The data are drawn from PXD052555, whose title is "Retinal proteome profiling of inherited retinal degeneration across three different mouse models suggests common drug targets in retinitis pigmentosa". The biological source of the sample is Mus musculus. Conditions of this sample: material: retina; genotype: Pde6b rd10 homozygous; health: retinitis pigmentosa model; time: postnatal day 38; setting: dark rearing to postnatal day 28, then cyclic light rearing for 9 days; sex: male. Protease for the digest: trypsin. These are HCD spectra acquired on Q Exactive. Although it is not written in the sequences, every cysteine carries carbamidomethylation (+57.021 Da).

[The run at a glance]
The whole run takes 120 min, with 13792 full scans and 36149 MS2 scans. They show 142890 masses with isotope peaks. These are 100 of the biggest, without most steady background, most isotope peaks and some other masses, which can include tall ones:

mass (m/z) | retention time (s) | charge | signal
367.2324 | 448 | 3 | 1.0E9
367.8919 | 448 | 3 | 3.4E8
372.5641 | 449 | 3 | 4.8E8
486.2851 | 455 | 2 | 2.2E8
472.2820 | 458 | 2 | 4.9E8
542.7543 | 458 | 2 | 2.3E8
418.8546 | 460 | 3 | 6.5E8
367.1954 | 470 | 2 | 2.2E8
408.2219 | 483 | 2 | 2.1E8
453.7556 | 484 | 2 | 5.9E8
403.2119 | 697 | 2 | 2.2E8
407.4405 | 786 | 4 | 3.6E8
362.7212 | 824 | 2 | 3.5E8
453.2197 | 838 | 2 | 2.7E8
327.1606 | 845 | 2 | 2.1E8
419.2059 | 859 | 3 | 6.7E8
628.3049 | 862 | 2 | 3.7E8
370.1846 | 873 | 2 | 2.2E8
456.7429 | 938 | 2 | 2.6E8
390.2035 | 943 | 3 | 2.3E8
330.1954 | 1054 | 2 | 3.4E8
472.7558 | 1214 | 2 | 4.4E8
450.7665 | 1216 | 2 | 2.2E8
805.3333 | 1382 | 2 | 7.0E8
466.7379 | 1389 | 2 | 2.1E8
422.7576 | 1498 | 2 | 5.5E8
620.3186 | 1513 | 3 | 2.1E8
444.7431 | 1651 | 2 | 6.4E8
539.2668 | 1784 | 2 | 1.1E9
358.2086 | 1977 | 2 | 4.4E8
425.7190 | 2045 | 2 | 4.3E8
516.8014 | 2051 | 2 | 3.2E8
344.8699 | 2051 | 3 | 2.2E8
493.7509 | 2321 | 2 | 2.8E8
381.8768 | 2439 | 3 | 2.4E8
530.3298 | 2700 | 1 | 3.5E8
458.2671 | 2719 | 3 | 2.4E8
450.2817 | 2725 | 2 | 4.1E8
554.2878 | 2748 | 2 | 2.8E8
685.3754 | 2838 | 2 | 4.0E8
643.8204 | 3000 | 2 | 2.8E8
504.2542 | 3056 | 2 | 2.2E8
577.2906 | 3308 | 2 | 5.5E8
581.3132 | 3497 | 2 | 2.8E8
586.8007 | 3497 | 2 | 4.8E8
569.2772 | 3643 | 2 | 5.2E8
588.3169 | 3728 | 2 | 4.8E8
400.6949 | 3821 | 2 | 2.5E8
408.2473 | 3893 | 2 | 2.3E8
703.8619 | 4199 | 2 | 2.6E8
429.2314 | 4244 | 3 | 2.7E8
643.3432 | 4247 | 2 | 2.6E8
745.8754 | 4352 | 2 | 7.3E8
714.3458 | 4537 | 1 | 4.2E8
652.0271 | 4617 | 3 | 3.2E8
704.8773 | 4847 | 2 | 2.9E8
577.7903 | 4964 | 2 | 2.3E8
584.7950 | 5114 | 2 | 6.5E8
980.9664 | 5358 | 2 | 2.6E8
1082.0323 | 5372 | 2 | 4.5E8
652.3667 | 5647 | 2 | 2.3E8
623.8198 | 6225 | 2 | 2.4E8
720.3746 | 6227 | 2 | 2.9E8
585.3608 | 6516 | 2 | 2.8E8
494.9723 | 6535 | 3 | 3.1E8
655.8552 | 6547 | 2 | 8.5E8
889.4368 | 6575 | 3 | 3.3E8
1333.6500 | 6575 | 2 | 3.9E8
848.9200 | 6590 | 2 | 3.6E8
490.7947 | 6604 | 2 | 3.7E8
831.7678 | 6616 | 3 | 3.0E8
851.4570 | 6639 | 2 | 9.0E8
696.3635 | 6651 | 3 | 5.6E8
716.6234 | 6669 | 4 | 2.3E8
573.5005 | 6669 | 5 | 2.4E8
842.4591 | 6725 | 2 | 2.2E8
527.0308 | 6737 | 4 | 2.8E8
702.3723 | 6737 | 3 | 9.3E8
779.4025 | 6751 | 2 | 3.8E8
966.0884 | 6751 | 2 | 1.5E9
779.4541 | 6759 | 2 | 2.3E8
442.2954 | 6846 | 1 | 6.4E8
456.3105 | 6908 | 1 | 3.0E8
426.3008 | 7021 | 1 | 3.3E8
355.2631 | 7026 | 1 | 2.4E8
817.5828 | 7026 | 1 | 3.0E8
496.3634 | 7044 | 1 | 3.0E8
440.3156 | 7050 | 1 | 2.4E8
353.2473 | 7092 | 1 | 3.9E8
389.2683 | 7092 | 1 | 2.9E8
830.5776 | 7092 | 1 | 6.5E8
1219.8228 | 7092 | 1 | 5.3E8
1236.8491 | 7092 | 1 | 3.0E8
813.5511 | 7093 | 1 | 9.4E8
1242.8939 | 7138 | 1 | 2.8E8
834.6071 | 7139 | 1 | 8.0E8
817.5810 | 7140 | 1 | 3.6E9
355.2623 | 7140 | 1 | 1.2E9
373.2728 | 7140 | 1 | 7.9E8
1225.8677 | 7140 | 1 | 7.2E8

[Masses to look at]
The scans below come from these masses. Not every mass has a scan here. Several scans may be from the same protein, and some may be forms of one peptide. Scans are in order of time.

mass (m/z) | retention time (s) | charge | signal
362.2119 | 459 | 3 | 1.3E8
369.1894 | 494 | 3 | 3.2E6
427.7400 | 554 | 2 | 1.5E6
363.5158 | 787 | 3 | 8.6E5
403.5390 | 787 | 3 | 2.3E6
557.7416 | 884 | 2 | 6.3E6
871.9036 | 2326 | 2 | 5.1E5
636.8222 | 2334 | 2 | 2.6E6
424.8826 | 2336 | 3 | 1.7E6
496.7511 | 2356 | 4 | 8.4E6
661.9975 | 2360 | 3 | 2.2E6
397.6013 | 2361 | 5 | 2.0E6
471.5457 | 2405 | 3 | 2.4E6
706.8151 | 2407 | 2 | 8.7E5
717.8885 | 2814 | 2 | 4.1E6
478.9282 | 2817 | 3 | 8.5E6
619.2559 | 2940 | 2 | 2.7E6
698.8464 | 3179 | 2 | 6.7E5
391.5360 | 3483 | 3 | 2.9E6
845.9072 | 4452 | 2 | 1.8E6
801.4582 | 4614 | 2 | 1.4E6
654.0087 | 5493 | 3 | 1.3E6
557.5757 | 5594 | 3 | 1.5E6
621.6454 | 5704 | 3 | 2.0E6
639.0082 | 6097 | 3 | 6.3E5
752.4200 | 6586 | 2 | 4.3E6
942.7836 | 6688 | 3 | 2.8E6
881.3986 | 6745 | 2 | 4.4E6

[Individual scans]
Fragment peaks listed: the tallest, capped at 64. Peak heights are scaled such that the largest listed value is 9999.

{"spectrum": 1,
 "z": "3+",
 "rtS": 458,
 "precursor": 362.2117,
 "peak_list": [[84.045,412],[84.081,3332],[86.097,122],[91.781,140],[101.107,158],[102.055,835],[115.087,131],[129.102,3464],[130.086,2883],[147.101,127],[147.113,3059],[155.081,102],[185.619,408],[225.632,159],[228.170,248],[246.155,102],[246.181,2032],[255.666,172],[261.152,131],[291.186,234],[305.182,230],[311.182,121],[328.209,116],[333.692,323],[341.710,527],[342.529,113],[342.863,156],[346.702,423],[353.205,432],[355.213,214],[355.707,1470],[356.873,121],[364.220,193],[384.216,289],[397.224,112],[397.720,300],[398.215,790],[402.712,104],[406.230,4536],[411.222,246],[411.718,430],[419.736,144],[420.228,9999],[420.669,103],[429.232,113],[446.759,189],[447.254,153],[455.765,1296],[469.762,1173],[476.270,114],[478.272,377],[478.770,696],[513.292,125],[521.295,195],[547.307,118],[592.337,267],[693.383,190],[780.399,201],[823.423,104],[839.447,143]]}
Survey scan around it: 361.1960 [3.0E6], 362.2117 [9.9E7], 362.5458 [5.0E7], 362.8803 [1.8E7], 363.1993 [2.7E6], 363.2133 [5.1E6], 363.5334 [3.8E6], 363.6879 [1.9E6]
Annotation: y1 at 147.113 | y2 at 246.181 | y4 at 476.270 | y5 at 547.307 | b3^2 at 185.619 | b6^2 at 305.182 | b7^2 at 355.707 | b8 at 839.447 | b8^2 at 420.228 | b9^2 at 469.762 | y1-H2O at 129.102 | y1-NH3 at 130.086 | y2-H2O at 228.170 | b3-NH3 at 353.205 | b4-NH3^2 at 225.632 | b5-NH3 at 521.295 | b5-NH3^2 at 261.152 | b6-NH3 at 592.337 | b7-NH3 at 693.383 | b7-H2O^2 at 346.702 | b8-H2O^2 at 411.222 | b8-NH3^2 at 411.718 | int. GRP at 311.182 | imm(E-H2O) at 84.045 | imm(K-NH3) at 84.081 | imm(K) at 101.107 | imm(E) at 102.055
Peptide matches:
- RGRPAATEVK | 0.99
From: PC4 and SFRS1-interacting protein (Psip1, Q99JF8)

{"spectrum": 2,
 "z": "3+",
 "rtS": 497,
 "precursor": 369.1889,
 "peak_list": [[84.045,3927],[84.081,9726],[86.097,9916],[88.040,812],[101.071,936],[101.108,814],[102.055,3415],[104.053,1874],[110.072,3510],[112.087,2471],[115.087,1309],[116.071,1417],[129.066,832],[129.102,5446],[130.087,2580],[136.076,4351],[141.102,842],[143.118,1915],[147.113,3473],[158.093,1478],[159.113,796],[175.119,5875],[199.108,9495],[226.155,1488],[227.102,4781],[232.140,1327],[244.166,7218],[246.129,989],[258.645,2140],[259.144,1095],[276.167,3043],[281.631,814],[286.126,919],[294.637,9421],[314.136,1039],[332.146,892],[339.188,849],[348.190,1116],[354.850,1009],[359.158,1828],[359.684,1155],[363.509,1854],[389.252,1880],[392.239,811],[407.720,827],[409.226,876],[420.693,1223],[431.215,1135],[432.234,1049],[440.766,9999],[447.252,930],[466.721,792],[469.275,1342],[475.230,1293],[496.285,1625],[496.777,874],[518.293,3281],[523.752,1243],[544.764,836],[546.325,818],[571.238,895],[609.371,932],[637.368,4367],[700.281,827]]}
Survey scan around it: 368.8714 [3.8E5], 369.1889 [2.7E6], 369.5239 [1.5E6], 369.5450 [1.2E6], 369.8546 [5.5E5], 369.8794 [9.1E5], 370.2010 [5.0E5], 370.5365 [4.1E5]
Annotation: y1 at 175.119 | y2 at 276.167 | y3 at 389.252 | y4 at 518.293 | y7^2 at 475.230 | b4^2 at 294.637 | b5^2 at 359.158 | y1-NH3 at 158.093 | y2-NH3 at 259.144 | y7-NH3^2 at 466.721 | b4-NH3 at 571.238 | b4-NH3^2 at 286.126 | b5-NH3 at 700.281 | precursor-NH3^3 at 363.509 | imm(E-H2O) at 84.045 | imm(L/I) at 86.097 | imm(D) at 88.040 | imm(E) at 102.055 | imm(R-NH3) at 112.087
Peptide matches:
- RRCDELTR | 0.99
From: Probable ATP-dependent RNA helicase DDX5 (Ddx5, Q61656)

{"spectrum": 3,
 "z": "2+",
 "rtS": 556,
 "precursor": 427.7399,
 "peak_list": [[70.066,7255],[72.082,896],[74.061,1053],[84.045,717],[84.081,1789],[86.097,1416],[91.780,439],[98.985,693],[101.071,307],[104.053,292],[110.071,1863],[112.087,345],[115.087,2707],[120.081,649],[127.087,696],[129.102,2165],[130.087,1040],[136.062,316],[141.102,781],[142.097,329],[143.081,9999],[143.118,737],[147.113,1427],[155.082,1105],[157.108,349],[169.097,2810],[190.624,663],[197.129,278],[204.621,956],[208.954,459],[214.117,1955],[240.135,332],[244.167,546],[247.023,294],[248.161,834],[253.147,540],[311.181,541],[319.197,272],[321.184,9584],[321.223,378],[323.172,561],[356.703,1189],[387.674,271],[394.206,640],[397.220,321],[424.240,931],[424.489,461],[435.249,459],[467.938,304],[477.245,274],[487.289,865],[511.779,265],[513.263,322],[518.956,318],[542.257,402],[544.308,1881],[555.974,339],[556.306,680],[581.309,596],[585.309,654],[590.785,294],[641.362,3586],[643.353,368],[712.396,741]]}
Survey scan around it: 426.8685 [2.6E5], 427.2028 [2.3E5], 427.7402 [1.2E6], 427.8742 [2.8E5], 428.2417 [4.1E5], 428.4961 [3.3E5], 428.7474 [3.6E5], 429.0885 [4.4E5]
Annotation: y1 at 147.113 | y2 at 248.161 | y3 at 319.197 | y5 at 487.289 | y6 at 544.308 | y7 at 641.362 | y7^2 at 321.184 | y8 at 712.396 | y8^2 at 356.703 | b2 at 143.081 | b3 at 214.117 | y1-H2O at 129.102 | y1-NH3 at 130.087 | a2 at 115.087 | int. PG-CO at 127.087 | int. AP-CO at 141.102 | int. PG at 155.082 | int. AP at 169.097 | int. AAP at 240.135 | int. APGP at 323.172 | int. PGPAA at 394.206 | imm(P) at 70.066 | imm(T) at 74.061 | imm(K-NH3) at 84.081
Peptide matches:
- AAAPGPAATK | 0.99
From: Cell cycle exit and neuronal differentiation protein 1 (Cend1, Q9JKC6)

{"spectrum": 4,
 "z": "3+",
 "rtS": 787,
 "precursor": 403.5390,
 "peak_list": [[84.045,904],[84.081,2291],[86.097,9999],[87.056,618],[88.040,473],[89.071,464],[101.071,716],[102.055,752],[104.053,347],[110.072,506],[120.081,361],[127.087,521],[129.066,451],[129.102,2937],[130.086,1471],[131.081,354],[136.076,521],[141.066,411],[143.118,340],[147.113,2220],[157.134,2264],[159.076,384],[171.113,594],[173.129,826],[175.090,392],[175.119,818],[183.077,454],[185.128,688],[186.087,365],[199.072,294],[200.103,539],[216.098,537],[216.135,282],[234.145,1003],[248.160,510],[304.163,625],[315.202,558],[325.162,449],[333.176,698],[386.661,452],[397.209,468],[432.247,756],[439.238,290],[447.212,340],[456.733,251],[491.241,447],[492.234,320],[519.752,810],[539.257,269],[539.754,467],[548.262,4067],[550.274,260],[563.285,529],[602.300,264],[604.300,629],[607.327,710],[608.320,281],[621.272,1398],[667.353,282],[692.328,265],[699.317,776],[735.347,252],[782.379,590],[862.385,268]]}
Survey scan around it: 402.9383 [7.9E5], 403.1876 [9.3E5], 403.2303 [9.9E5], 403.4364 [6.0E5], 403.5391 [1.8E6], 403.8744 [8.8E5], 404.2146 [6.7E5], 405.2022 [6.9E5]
Annotation: y1 at 147.113 | y2 at 234.145 | y3 at 397.209 | y5 at 667.353 | y6 at 782.379 | y8^2 at 491.241 | y9^2 at 519.752 | y10^2 at 548.262 | b2 at 171.113 | y1-H2O at 129.102 | y1-NH3 at 130.086 | y2-H2O at 216.135 | y7-NH3^2 at 447.212 | y10-H2O^2 at 539.257 | y10-NH3^2 at 539.754 | a2 at 143.118 | int. GA at 129.066 | int. GGA at 186.087 | int. AQ at 200.103 | imm(Q-NH3) at 84.045 | imm(K-NH3) at 84.081 | imm(L/I) at 86.097 | imm(N) at 87.056 | imm(Q) at 101.071 | imm(Y) at 136.076
Peptide matches:
- IGGAQN(+0.98)RNYSK | 0.80
- IGGAQNRN(+0.98)YSK | 0.20
From: Macrophage migration inhibitory factor (Mif, P34884)

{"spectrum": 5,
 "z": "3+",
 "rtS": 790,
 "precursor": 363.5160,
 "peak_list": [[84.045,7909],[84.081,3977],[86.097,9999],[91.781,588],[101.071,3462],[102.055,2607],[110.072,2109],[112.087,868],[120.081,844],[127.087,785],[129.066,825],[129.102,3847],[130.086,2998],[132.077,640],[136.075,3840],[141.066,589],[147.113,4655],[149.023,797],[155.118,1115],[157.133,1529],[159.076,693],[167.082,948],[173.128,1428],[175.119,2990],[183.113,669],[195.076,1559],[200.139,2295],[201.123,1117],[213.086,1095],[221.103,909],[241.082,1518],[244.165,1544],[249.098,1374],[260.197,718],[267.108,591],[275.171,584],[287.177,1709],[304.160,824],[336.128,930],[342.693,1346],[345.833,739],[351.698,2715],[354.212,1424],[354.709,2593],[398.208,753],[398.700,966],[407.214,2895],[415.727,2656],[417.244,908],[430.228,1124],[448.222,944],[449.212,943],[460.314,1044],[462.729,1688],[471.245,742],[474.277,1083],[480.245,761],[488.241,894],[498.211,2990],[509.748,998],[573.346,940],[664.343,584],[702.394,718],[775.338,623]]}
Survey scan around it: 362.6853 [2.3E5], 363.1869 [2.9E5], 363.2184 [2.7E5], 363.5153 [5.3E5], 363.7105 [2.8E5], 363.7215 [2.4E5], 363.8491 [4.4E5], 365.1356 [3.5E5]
Annotation: y1 at 175.119 | y2 at 304.160 | y3 at 417.244 | y4 at 573.346 | y4^2 at 287.177 | y5 at 702.394 | y5^2 at 351.698 | y6^2 at 415.727 | y7^2 at 480.245 | y5-H2O^2 at 342.693 | y6-NH3^2 at 407.214 | y7-H2O^2 at 471.245 | b2-H2O at 241.082 | a1 at 102.055 | imm(E-H2O) at 84.045 | imm(L/I) at 86.097 | imm(Q) at 101.071 | imm(R-NH3) at 112.087
Peptide matches:
- EEQERLER | 0.99
From: Ensconsin (Map7, O88735)

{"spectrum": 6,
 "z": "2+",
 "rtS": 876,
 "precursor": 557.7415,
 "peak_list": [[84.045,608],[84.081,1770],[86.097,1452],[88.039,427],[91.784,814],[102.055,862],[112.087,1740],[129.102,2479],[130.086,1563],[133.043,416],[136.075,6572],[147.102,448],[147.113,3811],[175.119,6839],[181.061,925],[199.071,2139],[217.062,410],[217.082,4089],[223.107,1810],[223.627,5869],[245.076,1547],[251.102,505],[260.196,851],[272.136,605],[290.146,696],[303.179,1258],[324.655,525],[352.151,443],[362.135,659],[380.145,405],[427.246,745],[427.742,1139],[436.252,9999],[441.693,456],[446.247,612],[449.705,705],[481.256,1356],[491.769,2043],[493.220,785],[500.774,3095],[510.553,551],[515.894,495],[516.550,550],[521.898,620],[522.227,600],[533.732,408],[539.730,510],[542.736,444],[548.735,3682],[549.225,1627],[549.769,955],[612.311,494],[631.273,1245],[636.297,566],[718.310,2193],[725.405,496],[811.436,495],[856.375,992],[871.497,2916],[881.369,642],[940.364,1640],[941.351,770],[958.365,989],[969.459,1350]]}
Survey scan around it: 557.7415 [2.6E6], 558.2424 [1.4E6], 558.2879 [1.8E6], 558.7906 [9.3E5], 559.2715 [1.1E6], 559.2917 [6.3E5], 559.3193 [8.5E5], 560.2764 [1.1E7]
Annotation: y1 at 175.119 | y2 at 290.146 | y3 at 446.247 | y5^2 at 324.655 | y7^2 at 449.705 | y8^2 at 493.220 | b2 at 217.082 | b3 at 380.145 | b8 at 940.364 | y2-H2O at 272.136 | y5-NH3 at 631.273 | y6-NH3 at 718.310 | y7-NH3 at 881.369 | b2-H2O at 199.071 | b3-H2O at 362.135 | a1 at 102.055 | a3 at 352.151 | precursor-H2O^2 at 548.735 | precursor-NH3^2 at 549.225 | imm(D) at 88.039 | imm(R-NH3) at 112.087 | imm(Y) at 136.075
Peptide matches:
- (+42.01)-SSYSSDRDR | 0.99
From: Probable ATP-dependent RNA helicase DDX5 (Ddx5, Q61656)

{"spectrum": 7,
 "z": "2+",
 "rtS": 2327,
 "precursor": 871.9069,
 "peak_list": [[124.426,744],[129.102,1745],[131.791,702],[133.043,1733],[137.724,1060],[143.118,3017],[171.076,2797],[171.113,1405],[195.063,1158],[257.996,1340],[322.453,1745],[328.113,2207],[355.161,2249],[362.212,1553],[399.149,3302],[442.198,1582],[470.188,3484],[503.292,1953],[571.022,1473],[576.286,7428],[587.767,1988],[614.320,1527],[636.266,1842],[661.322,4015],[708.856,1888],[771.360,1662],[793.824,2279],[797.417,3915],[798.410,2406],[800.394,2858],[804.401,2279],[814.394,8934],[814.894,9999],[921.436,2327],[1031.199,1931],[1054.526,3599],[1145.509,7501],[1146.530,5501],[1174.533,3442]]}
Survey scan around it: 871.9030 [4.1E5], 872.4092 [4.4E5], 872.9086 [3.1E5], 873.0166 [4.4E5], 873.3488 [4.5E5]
Annotation: y4 at 503.292 | y6 at 804.401 | y9 at 1145.509 | y14^2 at 814.394 | b3 at 328.113 | b4 at 399.149 | b5 at 470.188 | y1-H2O at 129.102 | int. PDAA at 355.161 | y14^2 iso1 at 814.894
Peptide matches:
- DPDAAKPEDWDERAK | 0.99
From: Calreticulin (Calr, P14211)

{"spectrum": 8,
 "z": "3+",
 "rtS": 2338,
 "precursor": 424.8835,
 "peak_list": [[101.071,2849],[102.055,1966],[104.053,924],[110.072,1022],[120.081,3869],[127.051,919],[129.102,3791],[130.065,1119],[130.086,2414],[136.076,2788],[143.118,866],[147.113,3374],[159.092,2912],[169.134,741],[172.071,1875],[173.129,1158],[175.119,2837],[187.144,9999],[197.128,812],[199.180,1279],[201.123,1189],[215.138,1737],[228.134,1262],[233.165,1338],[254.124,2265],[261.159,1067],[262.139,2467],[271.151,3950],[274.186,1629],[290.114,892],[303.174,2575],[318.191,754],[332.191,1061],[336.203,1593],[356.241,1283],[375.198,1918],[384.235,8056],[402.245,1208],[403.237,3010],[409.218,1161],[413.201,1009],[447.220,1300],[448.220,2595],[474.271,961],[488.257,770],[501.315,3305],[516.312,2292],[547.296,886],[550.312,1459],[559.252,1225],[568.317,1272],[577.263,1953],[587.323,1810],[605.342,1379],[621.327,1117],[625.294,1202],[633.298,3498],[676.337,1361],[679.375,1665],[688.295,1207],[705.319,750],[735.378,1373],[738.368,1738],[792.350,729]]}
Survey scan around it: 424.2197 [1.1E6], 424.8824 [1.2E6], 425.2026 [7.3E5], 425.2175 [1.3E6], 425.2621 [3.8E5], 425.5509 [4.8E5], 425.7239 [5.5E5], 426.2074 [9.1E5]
Annotation: y1 at 147.113 | y2 at 262.139 | y3 at 448.220 | y4 at 577.263 | y5 at 705.319 | y6 at 792.350 | b2 at 271.151 | b3 at 384.235 | b5 at 568.317 | y1-H2O at 129.102 | y1-NH3 at 130.086 | y4-H2O at 559.252 | y5-NH3 at 688.295 | b2-NH3 at 254.124 | b5-H2O at 550.312 | a3 at 356.241 | imm(Q) at 101.071 | imm(E) at 102.055 | imm(W) at 159.092
Peptide matches:
- NRLPSQEWDK | 0.99
From: Alpha-1,3/1,6-mannosyltransferase ALG2 (Alg2, Q9DBE8)

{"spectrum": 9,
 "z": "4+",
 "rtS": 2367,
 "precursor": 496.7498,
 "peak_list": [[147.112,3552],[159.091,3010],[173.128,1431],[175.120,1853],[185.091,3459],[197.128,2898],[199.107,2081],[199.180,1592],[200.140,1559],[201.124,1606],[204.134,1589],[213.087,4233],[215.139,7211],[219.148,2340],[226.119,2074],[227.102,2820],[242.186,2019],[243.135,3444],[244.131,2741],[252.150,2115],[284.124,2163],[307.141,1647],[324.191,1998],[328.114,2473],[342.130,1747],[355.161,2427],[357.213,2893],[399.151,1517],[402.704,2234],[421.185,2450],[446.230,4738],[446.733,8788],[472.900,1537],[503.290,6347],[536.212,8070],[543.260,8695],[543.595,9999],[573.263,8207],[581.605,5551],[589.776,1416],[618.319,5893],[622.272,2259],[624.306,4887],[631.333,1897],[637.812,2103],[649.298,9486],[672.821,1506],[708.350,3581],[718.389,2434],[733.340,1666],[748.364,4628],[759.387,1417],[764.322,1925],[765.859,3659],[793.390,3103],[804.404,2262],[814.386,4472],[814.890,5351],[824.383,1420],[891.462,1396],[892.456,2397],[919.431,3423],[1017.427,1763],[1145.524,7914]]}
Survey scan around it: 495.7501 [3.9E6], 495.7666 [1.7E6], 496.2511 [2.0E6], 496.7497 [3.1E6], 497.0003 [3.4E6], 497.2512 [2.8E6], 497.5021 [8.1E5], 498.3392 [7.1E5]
Compared with scan 7, this peptide measures about 241.17 Da heavier. Shared peaks include scan 7's y4, y6, y9 and y14^2.
Annotation: y1 at 147.112 | y4 at 503.290 | y4^2 at 252.150 | y5 at 618.319 | y6 at 804.404 | y6^2 at 402.704 | y7 at 919.431 | y9 at 1145.524 | y9^2 at 573.263 | y11^2 at 672.821 | y12^2 at 708.350 | y13^2 at 765.859 | y14^2 at 814.386 | y14^3 at 543.260 | y15^3 at 581.605 | y16^3 at 624.306 | b2 at 242.186 | b3 at 357.213 | y2-H2O at 200.140 | y2-NH3 at 201.124 | int. PDA at 284.124 | int. DPD at 328.114 | int. PED at 342.130 | int. PDAA at 355.161 | int. DPDA at 399.151 | imm(W) at 159.091 | y14^3 iso1 at 543.595 | y14^2 iso1 at 814.890
Peptide matches:
- IKDPDAAKPEDWDERAK | 0.99
From: Calreticulin (Calr, P14211)

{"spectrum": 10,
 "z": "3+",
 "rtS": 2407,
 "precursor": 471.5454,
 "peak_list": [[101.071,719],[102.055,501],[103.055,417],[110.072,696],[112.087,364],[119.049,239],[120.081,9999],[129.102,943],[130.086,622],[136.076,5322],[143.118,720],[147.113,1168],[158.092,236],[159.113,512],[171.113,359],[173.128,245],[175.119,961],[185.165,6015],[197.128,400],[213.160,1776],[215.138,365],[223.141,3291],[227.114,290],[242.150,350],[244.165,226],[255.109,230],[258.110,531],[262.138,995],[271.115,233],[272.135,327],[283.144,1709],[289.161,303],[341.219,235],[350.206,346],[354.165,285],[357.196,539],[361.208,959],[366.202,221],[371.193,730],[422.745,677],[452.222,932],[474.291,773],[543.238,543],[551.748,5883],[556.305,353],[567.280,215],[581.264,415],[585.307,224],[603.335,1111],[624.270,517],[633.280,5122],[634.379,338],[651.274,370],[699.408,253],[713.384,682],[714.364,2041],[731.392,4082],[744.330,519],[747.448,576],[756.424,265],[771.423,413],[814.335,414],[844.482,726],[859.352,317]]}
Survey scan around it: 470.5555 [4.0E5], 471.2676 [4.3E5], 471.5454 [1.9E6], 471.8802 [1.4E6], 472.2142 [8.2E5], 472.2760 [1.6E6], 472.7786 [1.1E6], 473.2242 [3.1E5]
Annotation: y1 at 175.119 | y2 at 289.161 | y3 at 452.222 | y4 at 581.264 | y5 at 744.330 | y6 at 859.352 | y8^2 at 551.748 | y9^2 at 633.280 | y1-NH3 at 158.092 | y2-NH3 at 272.135 | y8-NH3^2 at 543.238 | y9-H2O^2 at 624.270 | a2 at 283.144 | imm(E) at 102.055 | imm(R-NH3) at 112.087 | imm(F) at 120.081 | imm(Y) at 136.076
Peptide matches:
- FYSRDYEYNR | 0.99
From: Heterogeneous nuclear ribonucleoprotein U-like protein 2 (Hnrnpul2, Q00PI9)

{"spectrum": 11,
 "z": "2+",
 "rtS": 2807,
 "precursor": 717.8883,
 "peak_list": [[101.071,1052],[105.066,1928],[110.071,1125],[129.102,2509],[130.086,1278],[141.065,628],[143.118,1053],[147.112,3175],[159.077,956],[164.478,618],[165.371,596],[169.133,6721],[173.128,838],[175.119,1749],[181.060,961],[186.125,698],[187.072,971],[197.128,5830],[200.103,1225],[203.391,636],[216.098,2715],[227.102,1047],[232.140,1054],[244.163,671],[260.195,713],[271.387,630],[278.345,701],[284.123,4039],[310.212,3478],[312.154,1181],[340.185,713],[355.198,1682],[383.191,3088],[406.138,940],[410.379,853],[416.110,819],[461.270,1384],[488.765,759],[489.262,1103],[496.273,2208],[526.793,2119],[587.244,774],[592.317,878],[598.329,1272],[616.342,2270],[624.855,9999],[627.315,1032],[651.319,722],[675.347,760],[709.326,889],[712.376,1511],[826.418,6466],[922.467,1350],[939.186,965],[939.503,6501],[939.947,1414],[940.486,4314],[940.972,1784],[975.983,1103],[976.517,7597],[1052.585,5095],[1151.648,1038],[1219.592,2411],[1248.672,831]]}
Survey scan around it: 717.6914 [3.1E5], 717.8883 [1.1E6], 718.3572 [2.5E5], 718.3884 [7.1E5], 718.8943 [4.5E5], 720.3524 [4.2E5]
Annotation: y1 at 147.112 | y2 at 260.195 | y4 at 461.270 | y5 at 598.329 | y6 at 712.376 | y7 at 826.418 | y8 at 939.503 | y9 at 1052.585 | y9^2 at 526.793 | y10 at 1151.648 | y11^2 at 624.855 | b2 at 187.072 | b3 at 284.123 | b4 at 383.191 | b5 at 496.273 | y1-H2O at 129.102 | y1-NH3 at 130.086 | y8-NH3 at 922.467 | y11-NH3^2 at 616.342 | a2 at 159.077 | a4 at 355.198 | int. PV-CO at 169.133 | int. PV at 197.128 | int. PVL at 310.212 | int. DPV at 312.154 | imm(H) at 110.071
Peptide matches:
- ADPVLLNNHSNLK | 0.99
From: Cell cycle exit and neuronal differentiation protein 1 (Cend1, Q9JKC6)

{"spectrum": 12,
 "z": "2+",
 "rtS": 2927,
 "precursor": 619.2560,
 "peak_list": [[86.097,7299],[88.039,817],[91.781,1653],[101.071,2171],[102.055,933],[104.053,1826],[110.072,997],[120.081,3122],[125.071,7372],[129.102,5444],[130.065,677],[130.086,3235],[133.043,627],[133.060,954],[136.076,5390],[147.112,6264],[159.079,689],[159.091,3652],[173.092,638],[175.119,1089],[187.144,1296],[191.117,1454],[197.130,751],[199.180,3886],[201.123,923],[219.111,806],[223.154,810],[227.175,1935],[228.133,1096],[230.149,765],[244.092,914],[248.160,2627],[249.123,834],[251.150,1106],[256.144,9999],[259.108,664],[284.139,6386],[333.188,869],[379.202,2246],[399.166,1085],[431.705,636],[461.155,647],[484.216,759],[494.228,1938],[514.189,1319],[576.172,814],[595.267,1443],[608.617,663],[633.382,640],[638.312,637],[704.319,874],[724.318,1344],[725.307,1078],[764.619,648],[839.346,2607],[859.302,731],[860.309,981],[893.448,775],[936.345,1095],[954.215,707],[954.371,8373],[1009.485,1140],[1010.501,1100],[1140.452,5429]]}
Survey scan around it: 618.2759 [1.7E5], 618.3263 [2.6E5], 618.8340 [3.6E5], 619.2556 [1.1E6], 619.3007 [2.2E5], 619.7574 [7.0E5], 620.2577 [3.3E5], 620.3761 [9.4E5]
Annotation: y1 at 147.112 | y2 at 248.160 | y3 at 379.202 | y4 at 494.228 | y6 at 724.318 | y7 at 839.346 | y8 at 954.371 | y9 at 1140.452 | b2 at 284.139 | b3 at 399.166 | b4 at 514.189 | b7 at 859.302 | y1-H2O at 129.102 | y1-NH3 at 130.086 | y2-H2O at 230.149 | a2 at 256.144 | imm(D) at 88.039 | imm(E) at 102.055 | imm(M) at 104.053 | imm(W) at 159.091
Peptide matches:
- PWDDETDMTK | 0.99
From: Elongation factor 1-beta (Eef1b, O70251)

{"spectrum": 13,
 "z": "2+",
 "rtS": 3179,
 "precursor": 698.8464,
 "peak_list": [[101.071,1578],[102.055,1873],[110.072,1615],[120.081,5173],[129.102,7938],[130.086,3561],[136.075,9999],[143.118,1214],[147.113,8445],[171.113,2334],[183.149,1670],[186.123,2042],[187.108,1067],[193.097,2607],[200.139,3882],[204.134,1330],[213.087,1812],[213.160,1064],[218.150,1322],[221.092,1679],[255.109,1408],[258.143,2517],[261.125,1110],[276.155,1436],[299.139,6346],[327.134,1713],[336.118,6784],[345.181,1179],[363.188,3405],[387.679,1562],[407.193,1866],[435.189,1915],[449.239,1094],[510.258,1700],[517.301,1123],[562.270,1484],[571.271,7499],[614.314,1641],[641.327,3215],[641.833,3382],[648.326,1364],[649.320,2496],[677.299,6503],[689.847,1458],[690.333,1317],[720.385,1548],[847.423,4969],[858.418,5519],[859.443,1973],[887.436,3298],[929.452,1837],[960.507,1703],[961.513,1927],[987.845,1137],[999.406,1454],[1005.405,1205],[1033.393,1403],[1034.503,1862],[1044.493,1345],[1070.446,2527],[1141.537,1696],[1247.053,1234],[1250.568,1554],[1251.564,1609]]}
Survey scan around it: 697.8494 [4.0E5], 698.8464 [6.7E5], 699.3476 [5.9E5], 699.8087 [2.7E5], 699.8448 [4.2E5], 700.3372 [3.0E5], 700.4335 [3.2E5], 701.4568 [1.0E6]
Annotation: y1 at 147.113 | y2 at 276.155 | y3 at 363.188 | y4 at 510.258 | y6 at 720.385 | y11^2 at 641.327 | b6 at 677.299 | b7^2 at 387.679 | b8 at 887.436 | b9 at 1034.503 | b11 at 1250.568 | y1-H2O at 129.102 | y1-NH3 at 130.086 | y2-H2O at 258.143 | b2-NH3 at 255.109 | a8 at 859.443 | precursor-NH3^2 at 690.333 | imm(Q) at 101.071 | imm(E) at 102.055 | imm(F) at 120.081 | imm(Y) at 136.075 | y11^2 iso1 at 641.833 | b11 iso1 at 1251.564
Peptide matches:
- DRYGGQPLFSEK | 0.99
From: Heterogeneous nuclear ribonucleoprotein U-like protein 2 (Hnrnpul2, Q00PI9)
Probably co-isolated: GYDVIAQAQSGTGK (2+, m/z 697.85): y2 at 204.134 | b2 at 221.092 | b3 at 336.118 | b4 at 435.189 | y7 at 648.326 | y9 at 847.423 | y10 at 960.507

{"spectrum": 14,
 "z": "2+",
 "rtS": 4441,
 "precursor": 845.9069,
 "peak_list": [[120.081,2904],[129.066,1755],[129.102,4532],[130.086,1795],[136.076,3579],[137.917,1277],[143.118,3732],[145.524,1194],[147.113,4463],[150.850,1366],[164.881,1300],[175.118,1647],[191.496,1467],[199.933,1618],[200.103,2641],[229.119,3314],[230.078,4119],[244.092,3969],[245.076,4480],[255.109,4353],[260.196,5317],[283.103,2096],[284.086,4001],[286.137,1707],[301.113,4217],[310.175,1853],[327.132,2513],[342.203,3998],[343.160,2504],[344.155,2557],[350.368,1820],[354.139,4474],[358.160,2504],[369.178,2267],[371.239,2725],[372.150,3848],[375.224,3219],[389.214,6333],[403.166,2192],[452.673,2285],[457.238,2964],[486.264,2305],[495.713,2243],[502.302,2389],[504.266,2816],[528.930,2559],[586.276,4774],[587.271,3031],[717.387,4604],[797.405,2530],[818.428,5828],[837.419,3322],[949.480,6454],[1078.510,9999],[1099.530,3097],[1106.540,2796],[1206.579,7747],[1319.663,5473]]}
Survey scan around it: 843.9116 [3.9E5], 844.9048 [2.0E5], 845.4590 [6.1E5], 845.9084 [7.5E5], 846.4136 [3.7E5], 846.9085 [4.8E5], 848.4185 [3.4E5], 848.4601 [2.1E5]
Annotation: y1 at 147.113 | y3 at 389.214 | y4 at 502.302 | y6 at 717.387 | y7 at 818.428 | y8 at 949.480 | y9 at 1078.510 | y10 at 1206.579 | y11 at 1319.663 | b3 at 230.078 | b4 at 301.113 | b5 at 372.150 | y1-H2O at 129.102 | y1-NH3 at 130.086 | b4-H2O at 283.103 | b5-H2O at 354.139 | a5 at 344.155 | int. GAA at 200.103 | int. DGA at 244.092
Peptide matches:
- GDGAALQEMTSQINQK | 0.99
From: Pre-rRNA-processing protein TSR2 homolog (Tsr2, Q8C8T8)

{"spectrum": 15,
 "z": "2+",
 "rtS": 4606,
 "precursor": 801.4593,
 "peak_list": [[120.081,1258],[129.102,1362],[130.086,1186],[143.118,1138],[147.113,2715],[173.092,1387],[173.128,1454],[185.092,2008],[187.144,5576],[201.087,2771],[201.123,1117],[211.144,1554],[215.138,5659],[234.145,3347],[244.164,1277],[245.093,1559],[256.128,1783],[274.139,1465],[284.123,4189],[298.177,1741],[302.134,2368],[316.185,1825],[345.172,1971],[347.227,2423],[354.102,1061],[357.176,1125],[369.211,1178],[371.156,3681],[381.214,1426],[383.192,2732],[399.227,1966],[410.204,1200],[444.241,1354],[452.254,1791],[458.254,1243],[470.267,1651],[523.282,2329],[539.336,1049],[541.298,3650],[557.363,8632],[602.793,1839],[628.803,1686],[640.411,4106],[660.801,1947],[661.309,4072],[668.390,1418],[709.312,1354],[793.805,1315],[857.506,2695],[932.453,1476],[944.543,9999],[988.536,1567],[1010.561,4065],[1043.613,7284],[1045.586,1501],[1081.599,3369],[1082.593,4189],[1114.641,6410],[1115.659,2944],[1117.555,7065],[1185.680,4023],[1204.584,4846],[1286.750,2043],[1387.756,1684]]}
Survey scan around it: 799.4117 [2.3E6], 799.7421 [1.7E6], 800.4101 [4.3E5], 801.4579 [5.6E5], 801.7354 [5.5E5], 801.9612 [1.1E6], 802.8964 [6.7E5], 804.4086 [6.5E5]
Annotation: y1 at 147.113 | y2 at 234.145 | y3 at 347.227 | y5 at 557.363 | y8 at 857.506 | y9 at 944.543 | y10 at 1043.613 | y11 at 1114.641 | y12 at 1185.680 | b2 at 215.138 | b3 at 316.185 | y1-H2O at 129.102 | y1-NH3 at 130.086 | y6-NH3 at 668.390 | b3-H2O at 298.177 | b4-H2O at 399.227 | b6-H2O at 541.298 | a2 at 187.144 | int. TA at 173.092 | int. LS-CO at 173.128 | int. LS at 201.123 | int. PI at 211.144 | int. TTA-H2O at 256.128 | int. TTA at 274.139
Peptide matches:
- TLTTAAVSTAQPILSK | 0.99
From: Perilipin-3 (Plin3, Q9DBG5)

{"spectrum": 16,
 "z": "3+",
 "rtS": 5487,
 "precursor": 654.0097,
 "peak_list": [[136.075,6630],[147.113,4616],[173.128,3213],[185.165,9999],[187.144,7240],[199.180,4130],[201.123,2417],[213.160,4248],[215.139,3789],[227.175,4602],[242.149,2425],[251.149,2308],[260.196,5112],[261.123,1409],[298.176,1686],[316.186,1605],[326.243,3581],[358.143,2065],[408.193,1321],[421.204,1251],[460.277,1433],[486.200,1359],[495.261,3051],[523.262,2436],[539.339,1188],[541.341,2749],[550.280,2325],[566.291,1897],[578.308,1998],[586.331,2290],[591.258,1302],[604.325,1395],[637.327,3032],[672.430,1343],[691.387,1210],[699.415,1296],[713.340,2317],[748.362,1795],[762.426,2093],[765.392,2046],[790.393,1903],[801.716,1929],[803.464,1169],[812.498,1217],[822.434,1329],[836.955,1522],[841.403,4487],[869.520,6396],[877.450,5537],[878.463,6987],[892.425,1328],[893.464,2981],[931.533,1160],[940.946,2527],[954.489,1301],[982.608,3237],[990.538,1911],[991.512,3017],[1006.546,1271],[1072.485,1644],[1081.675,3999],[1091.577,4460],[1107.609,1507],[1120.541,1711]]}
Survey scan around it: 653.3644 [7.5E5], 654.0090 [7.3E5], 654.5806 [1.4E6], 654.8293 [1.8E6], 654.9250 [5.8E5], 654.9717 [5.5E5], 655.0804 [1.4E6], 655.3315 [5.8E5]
Annotation: y1 at 147.113 | y4 at 495.261 | y5 at 566.291 | y6 at 637.327 | y7 at 765.392 | y8 at 878.463 | y9 at 1006.546 | b2 at 251.149 | b5 at 550.280 | b6 at 713.340 | b7 at 841.403 | b7^2 at 421.204 | b8 at 954.489 | y7-NH3 at 748.362 | int. PMAYQ at 591.258 | imm(Y) at 136.075
Peptide matches:
- IHPMAYQLQLQAASNFK | 0.99
From: Casein kinase II subunit beta (Csnk2b, P67871)

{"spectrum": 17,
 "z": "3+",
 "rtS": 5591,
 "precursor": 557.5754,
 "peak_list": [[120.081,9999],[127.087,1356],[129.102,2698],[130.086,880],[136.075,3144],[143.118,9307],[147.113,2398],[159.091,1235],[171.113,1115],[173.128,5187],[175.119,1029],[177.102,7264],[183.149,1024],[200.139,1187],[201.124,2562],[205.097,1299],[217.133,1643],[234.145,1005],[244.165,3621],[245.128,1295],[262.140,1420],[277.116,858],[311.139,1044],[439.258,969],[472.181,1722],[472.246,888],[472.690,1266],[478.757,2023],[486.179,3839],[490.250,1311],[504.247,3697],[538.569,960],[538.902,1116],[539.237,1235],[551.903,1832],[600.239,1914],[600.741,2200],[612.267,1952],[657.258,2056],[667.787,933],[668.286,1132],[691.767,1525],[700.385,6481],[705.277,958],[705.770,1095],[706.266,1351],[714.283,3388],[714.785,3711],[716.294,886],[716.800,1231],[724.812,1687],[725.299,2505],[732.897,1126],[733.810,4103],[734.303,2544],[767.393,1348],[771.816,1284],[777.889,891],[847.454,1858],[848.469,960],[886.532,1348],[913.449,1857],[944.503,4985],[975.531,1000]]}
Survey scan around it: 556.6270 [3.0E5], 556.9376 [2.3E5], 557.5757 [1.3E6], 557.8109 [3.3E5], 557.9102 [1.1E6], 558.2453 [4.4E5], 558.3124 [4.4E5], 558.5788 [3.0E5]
Annotation: y1 at 147.113 | y2 at 244.165 | y4 at 472.246 | y10^2 at 612.267 | y12^2 at 733.810 | y13^3 at 538.569 | b2 at 205.097 | y1-H2O at 129.102 | y1-NH3 at 130.086 | y11-H2O^2 at 667.787 | y11-NH3^2 at 668.286 | y12-H2O^2 at 724.812 | y12-NH3^2 at 725.299 | a2 at 177.102 | precursor-NH3^3 at 551.903 | imm(F) at 120.081 | imm(W) at 159.091 | y13^3 iso1 at 538.902 | y13^3 iso2 at 539.237
Peptide matches:
- GFNEGLWEIDNNPK, carrying a calcium ion in place of two protons (+37.947 Da) at an undetermined site | 0.40
From: PC4 and SFRS1-interacting protein (Psip1, Q99JF8), if the peptide is right

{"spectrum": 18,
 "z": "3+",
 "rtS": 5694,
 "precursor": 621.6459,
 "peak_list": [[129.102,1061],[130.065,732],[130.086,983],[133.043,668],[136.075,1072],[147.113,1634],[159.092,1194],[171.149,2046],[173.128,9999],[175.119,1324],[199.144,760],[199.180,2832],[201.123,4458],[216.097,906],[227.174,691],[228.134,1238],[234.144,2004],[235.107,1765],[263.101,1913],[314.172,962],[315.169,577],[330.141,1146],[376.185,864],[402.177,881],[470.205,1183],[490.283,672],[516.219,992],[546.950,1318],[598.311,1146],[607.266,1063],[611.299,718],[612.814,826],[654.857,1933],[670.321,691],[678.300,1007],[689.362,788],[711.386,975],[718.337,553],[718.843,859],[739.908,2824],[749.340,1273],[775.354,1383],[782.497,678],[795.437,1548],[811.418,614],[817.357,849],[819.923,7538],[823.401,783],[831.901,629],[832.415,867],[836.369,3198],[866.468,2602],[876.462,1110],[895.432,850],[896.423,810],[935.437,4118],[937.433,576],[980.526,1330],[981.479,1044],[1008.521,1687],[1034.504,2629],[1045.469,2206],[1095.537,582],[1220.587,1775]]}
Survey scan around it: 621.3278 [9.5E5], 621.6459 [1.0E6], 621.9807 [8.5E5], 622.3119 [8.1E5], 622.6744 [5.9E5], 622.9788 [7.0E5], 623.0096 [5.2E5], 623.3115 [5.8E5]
Annotation: none made
Peptide matches: no confident match

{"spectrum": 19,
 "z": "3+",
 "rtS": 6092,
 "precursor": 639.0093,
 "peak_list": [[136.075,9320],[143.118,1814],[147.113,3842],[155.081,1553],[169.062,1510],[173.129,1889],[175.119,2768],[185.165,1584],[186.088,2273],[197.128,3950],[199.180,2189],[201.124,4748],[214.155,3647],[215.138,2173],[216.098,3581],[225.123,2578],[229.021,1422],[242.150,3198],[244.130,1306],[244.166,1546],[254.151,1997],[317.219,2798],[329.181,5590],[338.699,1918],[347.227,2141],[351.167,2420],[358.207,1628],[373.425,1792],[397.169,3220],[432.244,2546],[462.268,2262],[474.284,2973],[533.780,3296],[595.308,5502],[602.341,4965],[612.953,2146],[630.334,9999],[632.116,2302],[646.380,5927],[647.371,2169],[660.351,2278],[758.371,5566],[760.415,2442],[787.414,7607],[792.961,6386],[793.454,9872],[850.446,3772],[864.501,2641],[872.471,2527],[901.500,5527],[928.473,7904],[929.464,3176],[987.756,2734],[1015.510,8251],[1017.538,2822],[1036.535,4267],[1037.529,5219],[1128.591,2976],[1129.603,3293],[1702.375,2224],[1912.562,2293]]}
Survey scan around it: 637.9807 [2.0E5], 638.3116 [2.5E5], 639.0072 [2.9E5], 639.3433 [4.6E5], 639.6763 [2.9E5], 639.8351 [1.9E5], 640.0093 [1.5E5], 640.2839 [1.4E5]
Annotation: y1 at 147.113 | y3 at 317.219 | y4 at 432.244 | y5 at 595.308 | y6 at 758.371 | y8 at 928.473 | y9 at 1015.510 | y10 at 1128.591 | b4 at 474.284 | b5 at 602.341 | b7 at 787.414 | int. QLS at 329.181 | imm(Y) at 136.075 | y10 iso1 at 1129.603
Peptide matches:
- GRLFQGQLSGLYYDGLK | 0.99
From: Neurexin-3 (Nrxn3, Q6P9K9)

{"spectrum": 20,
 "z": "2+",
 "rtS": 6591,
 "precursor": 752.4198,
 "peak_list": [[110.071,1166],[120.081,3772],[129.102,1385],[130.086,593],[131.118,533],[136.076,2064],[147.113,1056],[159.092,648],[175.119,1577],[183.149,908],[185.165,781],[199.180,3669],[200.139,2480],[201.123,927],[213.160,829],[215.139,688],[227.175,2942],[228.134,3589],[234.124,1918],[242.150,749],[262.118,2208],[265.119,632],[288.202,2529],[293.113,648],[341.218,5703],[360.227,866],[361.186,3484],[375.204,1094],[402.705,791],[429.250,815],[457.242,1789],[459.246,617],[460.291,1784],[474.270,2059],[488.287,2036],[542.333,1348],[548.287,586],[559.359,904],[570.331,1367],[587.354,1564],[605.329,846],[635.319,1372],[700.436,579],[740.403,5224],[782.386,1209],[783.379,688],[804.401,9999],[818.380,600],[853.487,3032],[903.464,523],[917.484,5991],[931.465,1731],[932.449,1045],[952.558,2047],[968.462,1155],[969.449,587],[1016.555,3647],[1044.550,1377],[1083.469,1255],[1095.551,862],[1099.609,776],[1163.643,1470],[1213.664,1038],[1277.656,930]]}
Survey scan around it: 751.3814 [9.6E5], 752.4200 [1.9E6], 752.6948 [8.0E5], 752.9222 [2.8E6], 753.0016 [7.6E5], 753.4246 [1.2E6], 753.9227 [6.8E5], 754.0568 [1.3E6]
Annotation: y1 at 175.119 | y7 at 804.401 | y7^2 at 402.705 | y8 at 917.484 | y8^2 at 459.246 | y9 at 1016.555 | y11 at 1277.656 | b2 at 227.175 | b3 at 341.218 | b4 at 488.287 | b5 at 587.354 | b6 at 700.436 | y4-NH3 at 429.250 | y7-CH4SO at 740.403 | y8-CH4SO at 853.487 | y9-CH4SO at 952.558 | y11-CH4SO at 1213.664 | b5-NH3 at 570.331 | a2 at 199.180 | a4 at 460.291 | a5 at 559.359 | int. VL-CO at 185.165 | int. LN-CO at 200.139 | int. VL at 213.160 | int. TL at 215.139 | int. LN at 228.134 | int. NF-CO at 234.124 | int. NF at 262.118 | int. FVL at 360.227 | int. NFV at 361.186 | int. LNF at 375.204 | int. LNFV at 474.270 | imm(F) at 120.081
Peptide matches:
- LLNFVLPNM(+15.99)TLGR | 0.99
From: Monoglyceride lipase (Mgll, O35678)

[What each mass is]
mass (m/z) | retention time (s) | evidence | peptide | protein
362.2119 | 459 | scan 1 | RGRPAATEVK | Psip1
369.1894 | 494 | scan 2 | RRCDELTR | Ddx5
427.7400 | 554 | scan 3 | AAAPGPAATK | Cend1
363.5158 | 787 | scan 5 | EEQERLER | Map7
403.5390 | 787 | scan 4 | IGGAQN(+0.98)RNYSK (site uncertain) | Mif
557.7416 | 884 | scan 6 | (+42.01)-SSYSSDRDR | Ddx5
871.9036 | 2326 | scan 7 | DPDAAKPEDWDERAK | Calr
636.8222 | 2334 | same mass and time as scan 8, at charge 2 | NRLPSQEWDK | Alg2
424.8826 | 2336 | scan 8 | NRLPSQEWDK | Alg2
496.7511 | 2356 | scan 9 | IKDPDAAKPEDWDERAK | Calr
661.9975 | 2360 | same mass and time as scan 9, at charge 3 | IKDPDAAKPEDWDERAK | Calr
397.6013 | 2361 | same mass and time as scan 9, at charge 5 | IKDPDAAKPEDWDERAK | Calr
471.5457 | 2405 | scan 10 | FYSRDYEYNR | Hnrnpul2
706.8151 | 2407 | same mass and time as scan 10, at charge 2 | FYSRDYEYNR | Hnrnpul2
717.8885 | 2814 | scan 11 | ADPVLLNNHSNLK | Cend1
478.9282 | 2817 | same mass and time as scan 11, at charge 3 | ADPVLLNNHSNLK | Cend1
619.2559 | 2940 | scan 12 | PWDDETDMTK | Eef1b
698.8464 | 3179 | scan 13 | DRYGGQPLFSEK | Hnrnpul2
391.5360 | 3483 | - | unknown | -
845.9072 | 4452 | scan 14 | GDGAALQEMTSQINQK | Tsr2
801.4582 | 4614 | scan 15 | TLTTAAVSTAQPILSK | Plin3
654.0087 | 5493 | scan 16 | IHPMAYQLQLQAASNFK | Csnk2b
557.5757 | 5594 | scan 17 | GFNEGLWEIDNNPK and a calcium ion in place of two protons (+37.947 Da), position not fixed by the fragments (only a guess) | Psip1, if the peptide is right
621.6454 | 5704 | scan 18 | unknown | -
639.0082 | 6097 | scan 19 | GRLFQGQLSGLYYDGLK | Nrxn3
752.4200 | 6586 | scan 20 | LLNFVLPNM(+15.99)TLGR | Mgll
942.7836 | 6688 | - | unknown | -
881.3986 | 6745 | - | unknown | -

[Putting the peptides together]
- Scans 2 and 6: 2 peptides of Probable ATP-dependent RNA helicase DDX5 (Ddx5, Q61656). These scans cover residues 2-10 and 352-359 of its 614 residues.
- Scans 3 and 11: 2 peptides of Cell cycle exit and neuronal differentiation protein 1 (Cend1, Q9JKC6). These scans cover residues 52-61 and 67-79 of its 149 residues.
- Scans 7 and 9: 2 peptides of Calreticulin (Calr, P14211). These scans cover residues 208-224 of its 416 residues.
- Scans 10 and 13: 2 peptides of Heterogeneous nuclear ribonucleoprotein U-like protein 2 (Hnrnpul2, Q00PI9). These scans cover residues 260-271 and 699-708 of its 745 residues.